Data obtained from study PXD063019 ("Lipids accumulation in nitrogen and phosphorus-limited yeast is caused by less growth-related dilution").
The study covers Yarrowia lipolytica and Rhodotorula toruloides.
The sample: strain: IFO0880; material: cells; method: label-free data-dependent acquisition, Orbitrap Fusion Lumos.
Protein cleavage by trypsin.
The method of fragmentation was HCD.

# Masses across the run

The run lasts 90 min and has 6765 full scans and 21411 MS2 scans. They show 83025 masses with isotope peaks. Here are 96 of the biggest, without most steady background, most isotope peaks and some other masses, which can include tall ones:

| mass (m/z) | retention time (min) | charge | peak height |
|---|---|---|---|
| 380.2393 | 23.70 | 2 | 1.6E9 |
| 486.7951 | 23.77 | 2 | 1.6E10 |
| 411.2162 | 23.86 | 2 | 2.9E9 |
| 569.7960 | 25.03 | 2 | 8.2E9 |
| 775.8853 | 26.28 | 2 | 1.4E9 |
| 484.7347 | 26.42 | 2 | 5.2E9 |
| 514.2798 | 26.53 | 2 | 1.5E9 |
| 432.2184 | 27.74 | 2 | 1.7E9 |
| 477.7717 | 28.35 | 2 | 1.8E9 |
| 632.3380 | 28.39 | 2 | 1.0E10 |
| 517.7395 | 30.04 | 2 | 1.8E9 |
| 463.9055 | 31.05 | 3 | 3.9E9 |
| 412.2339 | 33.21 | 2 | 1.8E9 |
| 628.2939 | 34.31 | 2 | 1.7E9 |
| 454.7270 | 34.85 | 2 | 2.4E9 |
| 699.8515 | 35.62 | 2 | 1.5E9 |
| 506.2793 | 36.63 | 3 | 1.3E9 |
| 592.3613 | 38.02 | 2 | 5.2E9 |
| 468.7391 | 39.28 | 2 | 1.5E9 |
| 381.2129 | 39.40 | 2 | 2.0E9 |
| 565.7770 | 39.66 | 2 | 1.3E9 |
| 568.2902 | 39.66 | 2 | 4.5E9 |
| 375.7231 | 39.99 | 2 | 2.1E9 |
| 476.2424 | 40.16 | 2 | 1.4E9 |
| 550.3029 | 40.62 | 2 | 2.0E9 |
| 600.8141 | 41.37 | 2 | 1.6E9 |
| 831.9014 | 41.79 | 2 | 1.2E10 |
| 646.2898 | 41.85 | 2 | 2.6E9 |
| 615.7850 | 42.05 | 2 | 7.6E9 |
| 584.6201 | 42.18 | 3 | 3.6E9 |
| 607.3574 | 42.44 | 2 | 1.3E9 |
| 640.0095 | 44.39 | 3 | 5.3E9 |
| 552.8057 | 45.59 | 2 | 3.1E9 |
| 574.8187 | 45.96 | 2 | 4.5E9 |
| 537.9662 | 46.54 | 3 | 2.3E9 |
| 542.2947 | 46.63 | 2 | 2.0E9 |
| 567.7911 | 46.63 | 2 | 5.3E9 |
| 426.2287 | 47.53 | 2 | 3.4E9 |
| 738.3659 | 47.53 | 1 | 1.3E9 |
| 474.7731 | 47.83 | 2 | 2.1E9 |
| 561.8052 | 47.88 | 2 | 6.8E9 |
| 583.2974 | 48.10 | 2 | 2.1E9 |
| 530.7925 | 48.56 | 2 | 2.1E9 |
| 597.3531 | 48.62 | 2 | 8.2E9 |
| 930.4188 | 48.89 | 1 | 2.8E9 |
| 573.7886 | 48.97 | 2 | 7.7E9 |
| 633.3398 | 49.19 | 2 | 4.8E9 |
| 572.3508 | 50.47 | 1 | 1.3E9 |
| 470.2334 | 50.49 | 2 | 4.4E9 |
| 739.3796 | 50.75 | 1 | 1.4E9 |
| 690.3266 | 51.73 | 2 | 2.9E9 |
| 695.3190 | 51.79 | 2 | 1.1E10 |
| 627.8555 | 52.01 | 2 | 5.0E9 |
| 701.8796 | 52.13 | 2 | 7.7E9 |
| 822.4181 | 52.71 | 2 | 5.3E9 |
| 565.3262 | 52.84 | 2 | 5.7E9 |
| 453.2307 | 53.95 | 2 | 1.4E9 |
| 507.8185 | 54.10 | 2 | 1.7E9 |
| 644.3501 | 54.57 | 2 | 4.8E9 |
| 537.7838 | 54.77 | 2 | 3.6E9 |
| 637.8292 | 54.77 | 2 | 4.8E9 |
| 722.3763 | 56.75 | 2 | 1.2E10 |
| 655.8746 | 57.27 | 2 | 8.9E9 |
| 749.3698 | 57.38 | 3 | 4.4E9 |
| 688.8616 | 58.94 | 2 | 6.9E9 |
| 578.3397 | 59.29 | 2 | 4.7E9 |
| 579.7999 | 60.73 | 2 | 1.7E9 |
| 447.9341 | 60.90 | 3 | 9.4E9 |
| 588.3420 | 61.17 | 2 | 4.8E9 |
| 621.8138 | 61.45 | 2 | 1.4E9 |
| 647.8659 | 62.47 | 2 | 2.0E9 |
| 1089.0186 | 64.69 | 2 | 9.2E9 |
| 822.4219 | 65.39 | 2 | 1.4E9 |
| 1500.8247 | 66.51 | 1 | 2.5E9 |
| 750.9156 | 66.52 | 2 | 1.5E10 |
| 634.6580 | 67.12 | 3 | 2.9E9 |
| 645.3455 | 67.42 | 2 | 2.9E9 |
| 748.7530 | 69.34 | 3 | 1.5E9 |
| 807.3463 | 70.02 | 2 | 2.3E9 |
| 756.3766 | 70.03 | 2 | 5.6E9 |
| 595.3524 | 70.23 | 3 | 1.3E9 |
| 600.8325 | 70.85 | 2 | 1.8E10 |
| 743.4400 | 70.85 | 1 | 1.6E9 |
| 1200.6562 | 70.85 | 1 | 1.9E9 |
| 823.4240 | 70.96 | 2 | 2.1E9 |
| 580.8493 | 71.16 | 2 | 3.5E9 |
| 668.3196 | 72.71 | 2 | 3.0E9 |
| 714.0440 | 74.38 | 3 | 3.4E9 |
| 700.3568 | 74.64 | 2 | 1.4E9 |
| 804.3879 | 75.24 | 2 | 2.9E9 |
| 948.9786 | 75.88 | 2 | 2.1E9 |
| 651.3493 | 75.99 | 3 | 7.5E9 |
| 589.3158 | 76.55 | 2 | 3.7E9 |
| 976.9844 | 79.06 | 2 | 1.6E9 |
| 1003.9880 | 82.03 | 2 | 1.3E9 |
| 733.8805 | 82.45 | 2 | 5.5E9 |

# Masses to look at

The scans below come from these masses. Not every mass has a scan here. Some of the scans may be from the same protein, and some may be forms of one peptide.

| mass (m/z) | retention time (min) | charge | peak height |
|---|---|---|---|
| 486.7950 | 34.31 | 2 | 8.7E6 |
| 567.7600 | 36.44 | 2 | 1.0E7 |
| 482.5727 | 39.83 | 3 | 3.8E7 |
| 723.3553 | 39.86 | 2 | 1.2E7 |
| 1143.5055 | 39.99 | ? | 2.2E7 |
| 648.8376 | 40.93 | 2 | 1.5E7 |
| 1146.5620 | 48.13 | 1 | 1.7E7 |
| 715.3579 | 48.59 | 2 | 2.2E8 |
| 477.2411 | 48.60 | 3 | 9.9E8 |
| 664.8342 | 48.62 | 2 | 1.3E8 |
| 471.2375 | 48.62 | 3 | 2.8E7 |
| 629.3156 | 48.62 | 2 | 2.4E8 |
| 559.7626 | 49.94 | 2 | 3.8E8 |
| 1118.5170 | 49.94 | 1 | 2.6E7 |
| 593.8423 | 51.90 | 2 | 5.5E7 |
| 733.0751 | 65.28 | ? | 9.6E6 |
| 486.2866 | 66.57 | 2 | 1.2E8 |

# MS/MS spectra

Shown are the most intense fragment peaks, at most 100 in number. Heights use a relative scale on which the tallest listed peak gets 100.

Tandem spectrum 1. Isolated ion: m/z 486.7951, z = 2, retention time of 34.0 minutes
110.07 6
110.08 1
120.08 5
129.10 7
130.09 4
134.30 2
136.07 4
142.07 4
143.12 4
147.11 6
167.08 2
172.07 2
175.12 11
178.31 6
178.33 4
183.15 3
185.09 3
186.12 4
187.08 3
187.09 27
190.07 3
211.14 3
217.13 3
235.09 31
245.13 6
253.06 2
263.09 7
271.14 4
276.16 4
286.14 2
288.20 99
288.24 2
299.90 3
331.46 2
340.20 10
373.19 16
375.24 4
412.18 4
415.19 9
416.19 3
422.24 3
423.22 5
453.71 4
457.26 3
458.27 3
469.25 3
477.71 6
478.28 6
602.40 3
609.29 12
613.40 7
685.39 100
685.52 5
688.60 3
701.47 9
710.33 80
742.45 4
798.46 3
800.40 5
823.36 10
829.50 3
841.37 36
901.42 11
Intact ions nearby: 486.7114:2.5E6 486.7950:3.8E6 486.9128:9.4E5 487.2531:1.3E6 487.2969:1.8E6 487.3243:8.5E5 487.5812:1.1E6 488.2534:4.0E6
Assignments: -
Peptide matches: unassigned

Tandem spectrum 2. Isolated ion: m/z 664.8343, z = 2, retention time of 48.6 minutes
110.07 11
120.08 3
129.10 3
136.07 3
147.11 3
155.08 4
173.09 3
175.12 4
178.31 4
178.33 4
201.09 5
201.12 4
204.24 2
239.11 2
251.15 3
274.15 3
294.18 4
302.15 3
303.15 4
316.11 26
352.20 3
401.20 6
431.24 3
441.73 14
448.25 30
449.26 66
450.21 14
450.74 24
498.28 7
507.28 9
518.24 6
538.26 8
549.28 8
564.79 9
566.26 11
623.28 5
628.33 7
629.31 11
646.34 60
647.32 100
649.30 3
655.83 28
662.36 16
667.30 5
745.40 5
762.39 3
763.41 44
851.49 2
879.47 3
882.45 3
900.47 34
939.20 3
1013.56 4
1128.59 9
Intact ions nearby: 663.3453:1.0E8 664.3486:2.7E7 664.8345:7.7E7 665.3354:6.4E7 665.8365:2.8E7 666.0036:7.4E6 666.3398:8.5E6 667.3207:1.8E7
Assignments: immonium H = 110.07 | a2+ = 173.09 | y1+ = 175.12 | b2+ = 201.09 | HT internal = 239.11 | IH internal = 251.15 | b3+ = 316.11 | y8-H2O++ = 441.73 | y4+ = 450.21 | y8++ = 450.74 | y9-H2O++ = 498.28 | y9++ = 507.28 | a5+ = 538.26 | y5+ = 549.28 | y10++ = 564.79 | b5+ = 566.26 | y11++ = 629.31 | b6-H2O+ = 649.30 | precursor-H2O++ = 655.83 | y6+ = 662.36 | b6+ = 667.30 | y7-H2O+ = 745.40 | b7-H2O+ = 762.39 | y7+ = 763.41 | b8+ = 879.47 | y8-H2O+ = 882.45 | y8+ = 900.47 | y9+ = 1013.56 | y10+ = 1128.59
Peptide matches:
- AEDIHTLVGMSR: 99%
From: Eukaryotic translation initiation factor 3 subunit A (TIF32, A0A511K8Y7)

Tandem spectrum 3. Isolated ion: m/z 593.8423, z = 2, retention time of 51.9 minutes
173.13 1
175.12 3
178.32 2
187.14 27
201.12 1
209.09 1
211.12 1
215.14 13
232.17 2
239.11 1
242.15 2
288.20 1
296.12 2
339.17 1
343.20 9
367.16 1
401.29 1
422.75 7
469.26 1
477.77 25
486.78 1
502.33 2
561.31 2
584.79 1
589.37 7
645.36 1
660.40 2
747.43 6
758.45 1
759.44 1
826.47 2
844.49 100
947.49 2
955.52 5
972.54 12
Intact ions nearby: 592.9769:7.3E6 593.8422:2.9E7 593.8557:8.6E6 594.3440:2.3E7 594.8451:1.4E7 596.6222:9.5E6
Assignments: y1+ = 175.12 | a2+ = 187.14 | b2+ = 215.14 | LQ internal = 242.15 | y2+ = 288.20 | b3+ = 343.20 | y3+ = 401.29 | y8++ = 422.75 | y9-H2O++ = 477.77 | y9++ = 486.78 | y4+ = 502.33 | y5+ = 589.37 | y6+ = 660.40 | y7+ = 747.43 | y8-H2O+ = 826.47 | y8+ = 844.49 | y9-NH3+ = 955.52 | y9+ = 972.54
Peptide matches:
- TLQPSASTLLR: 99%
From: Eukaryotic translation initiation factor 3 subunit A (TIF32, A0A511K8Y7)

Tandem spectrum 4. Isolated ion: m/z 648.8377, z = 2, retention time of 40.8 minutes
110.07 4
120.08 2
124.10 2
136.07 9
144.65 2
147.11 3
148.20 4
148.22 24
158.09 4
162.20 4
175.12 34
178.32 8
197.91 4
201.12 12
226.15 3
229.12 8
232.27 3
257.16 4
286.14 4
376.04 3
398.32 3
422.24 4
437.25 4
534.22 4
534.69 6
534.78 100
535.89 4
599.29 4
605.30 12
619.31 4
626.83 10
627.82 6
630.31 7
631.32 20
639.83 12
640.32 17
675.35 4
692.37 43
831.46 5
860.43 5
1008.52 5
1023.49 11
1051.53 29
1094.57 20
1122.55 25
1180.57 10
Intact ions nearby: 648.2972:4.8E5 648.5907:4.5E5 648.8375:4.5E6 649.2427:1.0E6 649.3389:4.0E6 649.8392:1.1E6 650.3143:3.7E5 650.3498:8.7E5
Assignments: immonium Y = 136.07 | y1-NH3+ = 158.09 | y1+ = 175.12 | a2+ = 201.12 | b2+ = 229.12 | y2-NH3+ = 257.16 | b3+ = 286.14 | y3+ = 437.25 | y9++ = 534.78 | y10++ = 599.29 | b5+ = 605.30 | precursor-H2O++ = 639.83 | precursor-NH3++ = 640.32 | y6-NH3+ = 675.35 | y6+ = 692.37 | y7-NH3+ = 831.46 | b8+ = 860.43 | b9+ = 1023.49 | y9-NH3+ = 1051.53 | a10+ = 1094.57 | b10+ = 1122.55 | y10-NH3+ = 1180.57
Peptide matches:
- VEGYRPGTYVR: 99%
From: Eukaryotic translation initiation factor 3 subunit A (TIF32, A0A511K8Y7)

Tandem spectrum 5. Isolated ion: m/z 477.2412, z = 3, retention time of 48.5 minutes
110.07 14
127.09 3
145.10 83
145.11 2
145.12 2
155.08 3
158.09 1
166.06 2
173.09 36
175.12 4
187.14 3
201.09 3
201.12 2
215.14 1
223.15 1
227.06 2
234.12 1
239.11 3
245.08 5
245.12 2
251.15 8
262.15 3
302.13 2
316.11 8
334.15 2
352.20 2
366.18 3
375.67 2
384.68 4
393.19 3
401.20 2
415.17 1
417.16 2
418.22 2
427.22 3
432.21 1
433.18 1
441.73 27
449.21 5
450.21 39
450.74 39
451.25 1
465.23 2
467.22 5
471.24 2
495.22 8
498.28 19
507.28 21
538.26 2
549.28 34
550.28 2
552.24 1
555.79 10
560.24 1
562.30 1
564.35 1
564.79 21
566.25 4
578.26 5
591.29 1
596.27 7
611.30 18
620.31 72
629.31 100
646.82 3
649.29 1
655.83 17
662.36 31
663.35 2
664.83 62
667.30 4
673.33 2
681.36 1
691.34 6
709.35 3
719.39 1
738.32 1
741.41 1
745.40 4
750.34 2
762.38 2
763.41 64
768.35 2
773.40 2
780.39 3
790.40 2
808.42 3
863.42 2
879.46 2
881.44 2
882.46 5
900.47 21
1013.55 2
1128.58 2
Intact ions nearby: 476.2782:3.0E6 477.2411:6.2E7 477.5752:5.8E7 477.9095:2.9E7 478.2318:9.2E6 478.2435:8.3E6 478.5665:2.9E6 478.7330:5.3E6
Compared with scan 2, this peptide measures about 101.05 Da heavier. The two peak together, so the shorter may have broken off the longer in the ion source. Recurring here: scan 2's y7+, y8+, y8++, y9+, y9++, y10+, y10++ and y11++. Shifted by that mass: scan 2's b2+ to 302.13 (b3+ here), b3+ to 417.16 (b4+ here), b5+ to 667.30 (b6+ here), b6+ to 768.35 (b7+ here).
Assignments: immonium H = 110.07 | a2+ = 145.10 | b2-H2O+ = 155.08 | y1-NH3+ = 158.09 | b2+ = 173.09 | y1+ = 175.12 | TL-CO internal = 187.14 | AE internal = 201.09 | TL internal = 215.14 | IH-CO internal = 223.15 | ED-H2O internal = 227.06 | HT internal = 239.11 | ED internal = 245.08 | y2-NH3+ = 245.12 | IH internal = 251.15 | y2+ = 262.15 | b3+ = 302.13 | AED internal = 316.11 | b6++ = 334.15 | IHT internal = 352.20 | DIH internal = 366.18 | b7-H2O++ = 375.67 | b7++ = 384.68 | y3+ = 393.19 | b4+ = 417.16 | b8-H2O++ = 432.21 | y4-NH3+ = 433.18 | y8-H2O++ = 441.73 | y4+ = 450.21 | y8++ = 450.74 | DIHT internal = 467.22 | precursor-H2O+++ = 471.24 | EDIH internal = 495.22 | y9-H2O++ = 498.28 | y9++ = 507.28 | y5+ = 549.28 | y10-H2O++ = 555.79 | y10++ = 564.79 | y11-H2O++ = 620.31 | y11++ = 629.31 | b6-H2O+ = 649.29 | y12-H2O++ = 655.83 | y6+ = 662.36 | y12++ = 664.83 | b6+ = 667.30 | y7-H2O+ = 745.40 | b7-H2O+ = 750.34 | y7+ = 763.41 | b7+ = 768.35 | b8-H2O+ = 863.42 | b8+ = 881.44 | y8-H2O+ = 882.46 | y8+ = 900.47 | y9+ = 1013.55 | y10+ = 1128.58
Peptide matches:
- TAEDIHTLVGMSR: 99%
From: Eukaryotic translation initiation factor 3 subunit A (TIF32, A0A511K8Y7)

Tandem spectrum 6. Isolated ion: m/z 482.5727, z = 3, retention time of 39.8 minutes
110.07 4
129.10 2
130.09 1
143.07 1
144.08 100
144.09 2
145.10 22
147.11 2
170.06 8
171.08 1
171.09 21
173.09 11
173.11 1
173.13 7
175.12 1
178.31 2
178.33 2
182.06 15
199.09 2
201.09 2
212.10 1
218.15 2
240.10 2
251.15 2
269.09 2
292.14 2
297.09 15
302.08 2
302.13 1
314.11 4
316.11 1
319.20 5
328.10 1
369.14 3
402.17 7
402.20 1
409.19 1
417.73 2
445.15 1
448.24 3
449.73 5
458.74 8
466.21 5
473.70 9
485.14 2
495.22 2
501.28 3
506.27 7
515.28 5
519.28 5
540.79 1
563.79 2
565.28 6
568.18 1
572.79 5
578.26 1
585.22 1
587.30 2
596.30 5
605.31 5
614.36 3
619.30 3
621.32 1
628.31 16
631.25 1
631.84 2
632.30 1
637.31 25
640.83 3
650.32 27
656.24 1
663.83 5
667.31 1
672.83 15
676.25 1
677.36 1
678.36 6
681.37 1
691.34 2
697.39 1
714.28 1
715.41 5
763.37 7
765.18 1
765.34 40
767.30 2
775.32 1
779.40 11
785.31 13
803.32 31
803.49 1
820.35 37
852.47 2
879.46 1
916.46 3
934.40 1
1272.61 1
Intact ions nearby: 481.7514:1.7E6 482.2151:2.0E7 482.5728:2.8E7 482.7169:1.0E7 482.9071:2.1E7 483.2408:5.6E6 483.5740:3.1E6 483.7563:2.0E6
Relative to scan 5, this peptide measures about 15.99 Da heavier. Recurring here: scan 5's b2+, b3+, b6+ and y1+. Moved by the same mass: scan 5's y3+ to 409.19, y4+ to 466.21, y5+ to 565.28, y6+ to 678.36, y7+ to 779.40.
Assignments: immonium H = 110.07 | a2+ = 145.10 | b2+ = 173.09 | y1+ = 175.12 | b3+ = 302.13 | y3+ = 409.19 | y8-H2O++ = 449.73 | y8++ = 458.74 | y4+ = 466.21 | EDIH internal = 495.22 | y5-CH4SO+ = 501.28 | y9-H2O++ = 506.27 | y9++ = 515.28 | y10-CH4SO++ = 540.79 | y10-H2O++ = 563.79 | y5+ = 565.28 | y10++ = 572.79 | y11-CH4SO++ = 605.31 | y6-CH4SO+ = 614.36 | y11-H2O++ = 628.31 | y11++ = 637.31 | y12-CH4SO++ = 640.83 | y12-H2O++ = 663.83 | b6+ = 667.31 | y12++ = 672.83 | y6+ = 678.36 | y7-CH4SO+ = 715.41 | y7+ = 779.40 | y8-CH4SO+ = 852.47 | y8+ = 916.46
Peptide matches:
- TAEDIHTLVGM[Oxidation]SR: 99%
From: Eukaryotic translation initiation factor 3 subunit A (TIF32, A0A511K8Y7)

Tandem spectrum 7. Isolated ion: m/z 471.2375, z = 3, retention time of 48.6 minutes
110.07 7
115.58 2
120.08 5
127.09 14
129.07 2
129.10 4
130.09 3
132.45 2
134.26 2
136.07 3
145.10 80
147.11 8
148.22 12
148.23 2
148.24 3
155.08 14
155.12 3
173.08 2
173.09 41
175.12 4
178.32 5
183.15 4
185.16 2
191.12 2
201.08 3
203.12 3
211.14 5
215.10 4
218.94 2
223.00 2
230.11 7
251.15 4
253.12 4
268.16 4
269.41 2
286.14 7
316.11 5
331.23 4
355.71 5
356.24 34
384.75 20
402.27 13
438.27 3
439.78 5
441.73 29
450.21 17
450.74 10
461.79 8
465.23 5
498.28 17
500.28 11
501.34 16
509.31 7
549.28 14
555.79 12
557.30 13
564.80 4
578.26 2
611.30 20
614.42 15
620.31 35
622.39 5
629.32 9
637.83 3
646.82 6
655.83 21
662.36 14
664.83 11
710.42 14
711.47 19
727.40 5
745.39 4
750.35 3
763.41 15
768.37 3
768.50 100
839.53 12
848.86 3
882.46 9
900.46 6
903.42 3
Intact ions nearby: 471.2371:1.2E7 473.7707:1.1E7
Assignments: -
Peptide matches: unassigned

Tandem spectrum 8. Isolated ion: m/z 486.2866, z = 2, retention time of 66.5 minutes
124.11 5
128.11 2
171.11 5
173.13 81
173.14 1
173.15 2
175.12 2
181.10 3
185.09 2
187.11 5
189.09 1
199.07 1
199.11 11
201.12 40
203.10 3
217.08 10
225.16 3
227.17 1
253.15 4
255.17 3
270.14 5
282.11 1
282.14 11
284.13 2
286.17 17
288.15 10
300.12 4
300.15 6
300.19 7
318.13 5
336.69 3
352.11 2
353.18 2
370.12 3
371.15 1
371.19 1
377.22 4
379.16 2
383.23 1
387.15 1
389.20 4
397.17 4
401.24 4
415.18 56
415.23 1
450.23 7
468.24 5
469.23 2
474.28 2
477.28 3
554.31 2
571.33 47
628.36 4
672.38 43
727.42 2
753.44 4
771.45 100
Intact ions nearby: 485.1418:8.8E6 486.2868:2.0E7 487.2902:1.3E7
Assignments: TP-CO internal = 171.11 | a2+ = 173.13 | y1+ = 175.12 | TP-H2O internal = 181.10 | TP internal = 199.11 | b2+ = 201.12 | y4++ = 286.17 | b3+ = 300.19 | y5++ = 336.69 | y6-H2O++ = 377.22 | b4-H2O+ = 383.23 | b4+ = 401.24 | y3+ = 474.28 | precursor-H2O++ = 477.28 | y4-NH3+ = 554.31 | y4+ = 571.33 | y5+ = 672.38 | y6-H2O+ = 753.44 | y6+ = 771.45
Peptide matches:
- SIVTPWLR: 99%
From: Eukaryotic translation initiation factor 3 subunit A (TIF32, A0A511K8Y7)

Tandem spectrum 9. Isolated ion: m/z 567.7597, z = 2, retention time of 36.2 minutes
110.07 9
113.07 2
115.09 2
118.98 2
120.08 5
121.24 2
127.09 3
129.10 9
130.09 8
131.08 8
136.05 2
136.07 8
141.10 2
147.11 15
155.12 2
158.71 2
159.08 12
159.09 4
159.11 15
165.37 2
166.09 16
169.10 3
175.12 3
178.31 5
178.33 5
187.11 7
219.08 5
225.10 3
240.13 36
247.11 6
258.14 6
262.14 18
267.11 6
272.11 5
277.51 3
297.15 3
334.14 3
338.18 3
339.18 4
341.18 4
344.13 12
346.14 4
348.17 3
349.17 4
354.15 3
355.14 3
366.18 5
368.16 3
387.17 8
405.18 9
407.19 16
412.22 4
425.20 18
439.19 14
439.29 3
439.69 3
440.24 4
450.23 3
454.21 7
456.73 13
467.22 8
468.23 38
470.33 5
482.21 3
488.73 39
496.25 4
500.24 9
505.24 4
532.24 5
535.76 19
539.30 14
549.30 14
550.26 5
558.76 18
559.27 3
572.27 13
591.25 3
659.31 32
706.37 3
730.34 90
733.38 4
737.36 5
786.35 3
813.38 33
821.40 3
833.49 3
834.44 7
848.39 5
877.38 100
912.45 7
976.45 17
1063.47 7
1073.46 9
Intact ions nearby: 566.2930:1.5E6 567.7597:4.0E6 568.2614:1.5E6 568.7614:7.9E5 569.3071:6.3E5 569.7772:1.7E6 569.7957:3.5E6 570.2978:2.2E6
Assignments: immonium F = 120.08 | y1-H2O+ = 129.10 | y1-NH3+ = 130.09 | a2+ = 131.08 | immonium Y = 136.07 | y1+ = 147.11 | b2+ = 159.08 | SV-CO internal = 159.11 | SV-H2O internal = 169.10 | SV internal = 187.11 | M[Oxidation]A internal = 219.08 | b3-H2O+ = 240.13 | VM[Oxidation] internal = 247.11 | b3+ = 258.14 | y2+ = 262.14 | SVM[Oxidation] internal = 334.14 | b4-CH4SO+ = 341.18 | b4-H2O+ = 387.17 | b4+ = 405.18 | y3-H2O+ = 407.19 | b5-CH4SO+ = 412.22 | y3+ = 425.20 | y7++ = 439.19 | y8-CH4SO++ = 456.73 | y8++ = 488.73 | y9-CH4SO++ = 500.24 | y9++ = 532.24 | precursor-CH4SO++ = 535.76 | precursor-H2O++ = 558.76 | y4+ = 572.27 | y5+ = 659.31 | y6+ = 730.34 | y7-CH4SO+ = 813.38 | y7+ = 877.38 | y8-CH4SO+ = 912.45 | y8+ = 976.45 | y9+ = 1063.47
Peptide matches:
- ASVM[Oxidation]ASFYDK: 99%
From: Eukaryotic translation initiation factor 3 subunit A (TIF32, A0A511K8Y7)

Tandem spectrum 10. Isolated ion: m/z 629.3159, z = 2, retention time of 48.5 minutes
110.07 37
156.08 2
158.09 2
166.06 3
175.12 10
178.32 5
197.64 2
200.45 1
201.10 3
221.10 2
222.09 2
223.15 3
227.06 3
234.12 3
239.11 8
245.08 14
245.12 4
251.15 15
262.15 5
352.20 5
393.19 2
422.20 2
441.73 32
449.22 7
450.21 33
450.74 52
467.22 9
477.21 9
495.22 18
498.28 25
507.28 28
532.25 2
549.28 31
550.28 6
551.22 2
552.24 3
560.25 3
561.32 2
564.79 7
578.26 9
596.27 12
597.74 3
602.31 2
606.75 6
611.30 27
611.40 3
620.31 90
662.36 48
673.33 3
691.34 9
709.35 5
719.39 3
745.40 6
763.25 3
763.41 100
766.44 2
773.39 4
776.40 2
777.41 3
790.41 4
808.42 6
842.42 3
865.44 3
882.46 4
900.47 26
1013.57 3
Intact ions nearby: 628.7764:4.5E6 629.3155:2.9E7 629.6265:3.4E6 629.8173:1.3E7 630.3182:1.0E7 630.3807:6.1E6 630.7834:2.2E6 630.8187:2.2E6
Compared with scan 2, the neutral mass is about 71.04 Da lighter. The two peak together, so the shorter may have broken off the longer in the ion source. The peaks in common include scan 2's y4+, y5+, y6+, y7+, y8+, y8++, y9++ and y10++. Moved by the same mass: scan 2's b3+ to 245.08 (b2+ here), b5+ to 495.22 (b4+ here), b6+ to 596.27 (b5+ here), b8+ to 808.42 (b7+ here).
Assignments: immonium H = 110.07 | y1-NH3+ = 158.09 | y1+ = 175.12 | HT-H2O internal = 221.10 | IH-CO internal = 223.15 | b2-H2O+ = 227.06 | HT internal = 239.11 | b2+ = 245.08 | y2-NH3+ = 245.12 | IH internal = 251.15 | y2+ = 262.15 | IHT internal = 352.20 | y3+ = 393.19 | y8-H2O++ = 441.73 | y4+ = 450.21 | y8++ = 450.74 | a4+ = 467.22 | b4-H2O+ = 477.21 | b4+ = 495.22 | y9-H2O++ = 498.28 | y9++ = 507.28 | y5-NH3+ = 532.25 | y5+ = 549.28 | y10++ = 564.79 | b5-H2O+ = 578.26 | b5+ = 596.27 | precursor-H2O++ = 620.31 | y6+ = 662.36 | b6-H2O+ = 691.34 | b6+ = 709.35 | y7-H2O+ = 745.40 | y7+ = 763.41 | b7-H2O+ = 790.41 | b7+ = 808.42 | b8+ = 865.44 | y8-H2O+ = 882.46 | y8+ = 900.47
Peptide matches:
- EDIHTLVGMSR: 99%
From: Eukaryotic translation initiation factor 3 subunit A (TIF32, A0A511K8Y7)

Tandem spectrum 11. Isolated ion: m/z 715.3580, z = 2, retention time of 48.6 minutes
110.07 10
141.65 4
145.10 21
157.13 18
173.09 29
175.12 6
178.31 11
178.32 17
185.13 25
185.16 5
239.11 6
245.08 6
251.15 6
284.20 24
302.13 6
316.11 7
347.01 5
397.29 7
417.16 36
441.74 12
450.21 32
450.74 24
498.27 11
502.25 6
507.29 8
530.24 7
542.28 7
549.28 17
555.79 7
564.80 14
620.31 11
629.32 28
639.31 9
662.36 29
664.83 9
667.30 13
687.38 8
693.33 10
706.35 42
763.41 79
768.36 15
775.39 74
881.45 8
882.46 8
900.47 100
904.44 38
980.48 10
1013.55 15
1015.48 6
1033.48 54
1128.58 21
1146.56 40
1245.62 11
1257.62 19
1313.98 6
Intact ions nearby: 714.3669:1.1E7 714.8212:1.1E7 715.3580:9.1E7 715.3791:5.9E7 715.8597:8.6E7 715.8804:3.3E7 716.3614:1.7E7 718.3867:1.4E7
The same neutral mass as scan 5, at another charge and at about the same time. The peaks in common include scan 5's y8+, y8++, y9+, y9++, y10+, y10++, y11++ and y12++.
Assignments: immonium H = 110.07 | a2+ = 145.10 | b2+ = 173.09 | y1+ = 175.12 | HT internal = 239.11 | ED internal = 245.08 | IH internal = 251.15 | b3+ = 302.13 | AED internal = 316.11 | b4+ = 417.16 | y8-H2O++ = 441.74 | y4+ = 450.21 | y8++ = 450.74 | y9-H2O++ = 498.27 | a5+ = 502.25 | y9++ = 507.29 | b5+ = 530.24 | y5+ = 549.28 | y10-H2O++ = 555.79 | y10++ = 564.80 | y11-H2O++ = 620.31 | y11++ = 629.32 | y6+ = 662.36 | y12++ = 664.83 | b6+ = 667.30 | precursor-H2O++ = 706.35 | y7+ = 763.41 | b7+ = 768.36 | b8+ = 881.45 | y8-H2O+ = 882.46 | y8+ = 900.47 | y9+ = 1013.55 | y10+ = 1128.58 | y11+ = 1257.62
Peptide matches:
- TAEDIHTLVGMSR: 99%
From: Eukaryotic translation initiation factor 3 subunit A (TIF32, A0A511K8Y7)
Likely also present: AIVLEEPTTEATR (2+, m/z 715.38): b2+ = 185.13 | b3+ = 284.20 | y7+ = 775.39 | y8+ = 904.44 | y9+ = 1033.48 | y10+ = 1146.56 | y11+ = 1245.62

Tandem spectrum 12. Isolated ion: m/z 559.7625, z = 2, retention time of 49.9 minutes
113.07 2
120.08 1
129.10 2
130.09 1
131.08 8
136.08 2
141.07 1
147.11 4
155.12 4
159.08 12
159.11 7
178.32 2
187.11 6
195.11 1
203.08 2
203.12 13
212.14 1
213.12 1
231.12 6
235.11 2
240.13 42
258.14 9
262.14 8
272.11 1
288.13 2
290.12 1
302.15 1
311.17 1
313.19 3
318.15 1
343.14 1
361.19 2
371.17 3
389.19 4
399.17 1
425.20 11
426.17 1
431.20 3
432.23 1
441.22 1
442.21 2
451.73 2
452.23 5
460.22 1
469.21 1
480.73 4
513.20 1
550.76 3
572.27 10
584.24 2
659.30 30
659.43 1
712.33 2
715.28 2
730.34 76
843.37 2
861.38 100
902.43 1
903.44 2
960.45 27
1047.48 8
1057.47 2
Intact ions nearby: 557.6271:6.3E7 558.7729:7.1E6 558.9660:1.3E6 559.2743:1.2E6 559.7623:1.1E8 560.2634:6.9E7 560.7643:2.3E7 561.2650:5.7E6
Relative to scan 9, this peptide measures about 15.99 Da lighter. The peaks in common include that scan's b2+, b3+, y1+, y2+, y3+, y4+, y5+ and y6+. Moved by the same mass, divided by the ion's charge: scan 9's b4+ to 389.19, y7+ to 861.38, y7++ to 431.20, y8+ to 960.45, y8++ to 480.73.
Assignments: immonium F = 120.08 | y1-H2O+ = 129.10 | y1-NH3+ = 130.09 | a2+ = 131.08 | immonium Y = 136.08 | b2-H2O+ = 141.07 | y1+ = 147.11 | b2+ = 159.08 | SV-CO internal = 159.11 | SV internal = 187.11 | MA internal = 203.08 | VM-CO internal = 203.12 | VM internal = 231.12 | SF internal = 235.11 | b3-H2O+ = 240.13 | b3+ = 258.14 | y2+ = 262.14 | MAS-H2O internal = 272.11 | MAS internal = 290.12 | VMA internal = 302.15 | SVM internal = 318.15 | a4+ = 361.19 | b4-H2O+ = 371.17 | b4+ = 389.19 | y3+ = 425.20 | FYD internal = 426.17 | y7++ = 431.20 | a5+ = 432.23 | b5-H2O+ = 442.21 | b5+ = 460.22 | ASFY internal = 469.21 | y8++ = 480.73 | SFYD internal = 513.20 | precursor-H2O++ = 550.76 | y4+ = 572.27 | y5+ = 659.30 | y6-H2O+ = 712.33 | y6+ = 730.34 | y7-H2O+ = 843.37 | y7+ = 861.38 | y8+ = 960.45 | y9+ = 1047.48
Peptide matches:
- ASVMASFYDK: 99%
From: Eukaryotic translation initiation factor 3 subunit A (TIF32, A0A511K8Y7)

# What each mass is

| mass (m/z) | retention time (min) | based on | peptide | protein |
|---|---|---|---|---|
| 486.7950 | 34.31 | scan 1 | unassigned | - |
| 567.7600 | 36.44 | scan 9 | ASVM[Oxidation]ASFYDK | TIF32 |
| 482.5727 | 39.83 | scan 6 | TAEDIHTLVGM[Oxidation]SR | TIF32 |
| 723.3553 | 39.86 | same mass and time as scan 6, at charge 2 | TAEDIHTLVGM[Oxidation]SR | TIF32 |
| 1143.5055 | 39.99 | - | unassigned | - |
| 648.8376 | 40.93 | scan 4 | VEGYRPGTYVR | TIF32 |
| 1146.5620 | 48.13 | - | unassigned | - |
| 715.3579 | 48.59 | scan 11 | TAEDIHTLVGMSR | TIF32 |
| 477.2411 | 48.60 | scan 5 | TAEDIHTLVGMSR | TIF32 |
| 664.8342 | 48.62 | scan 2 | AEDIHTLVGMSR | TIF32 |
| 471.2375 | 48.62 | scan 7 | unassigned | - |
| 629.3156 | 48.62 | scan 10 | EDIHTLVGMSR | TIF32 |
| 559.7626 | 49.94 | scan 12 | ASVMASFYDK | TIF32 |
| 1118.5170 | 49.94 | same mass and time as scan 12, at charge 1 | ASVMASFYDK | TIF32 |
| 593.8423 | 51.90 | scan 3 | TLQPSASTLLR | TIF32 |
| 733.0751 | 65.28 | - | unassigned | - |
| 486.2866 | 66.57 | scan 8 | SIVTPWLR | TIF32 |

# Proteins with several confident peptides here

- Scans 2, 3, 4, 5, 6, 8, 9, 10, 11 and 12: 7 peptides of Eukaryotic translation initiation factor 3 subunit A (TIF32, A0A511K8Y7). These scans cover residues 125-132, 233-245, 250-259, 511-521 and 1759-1769 of its 2161 residues.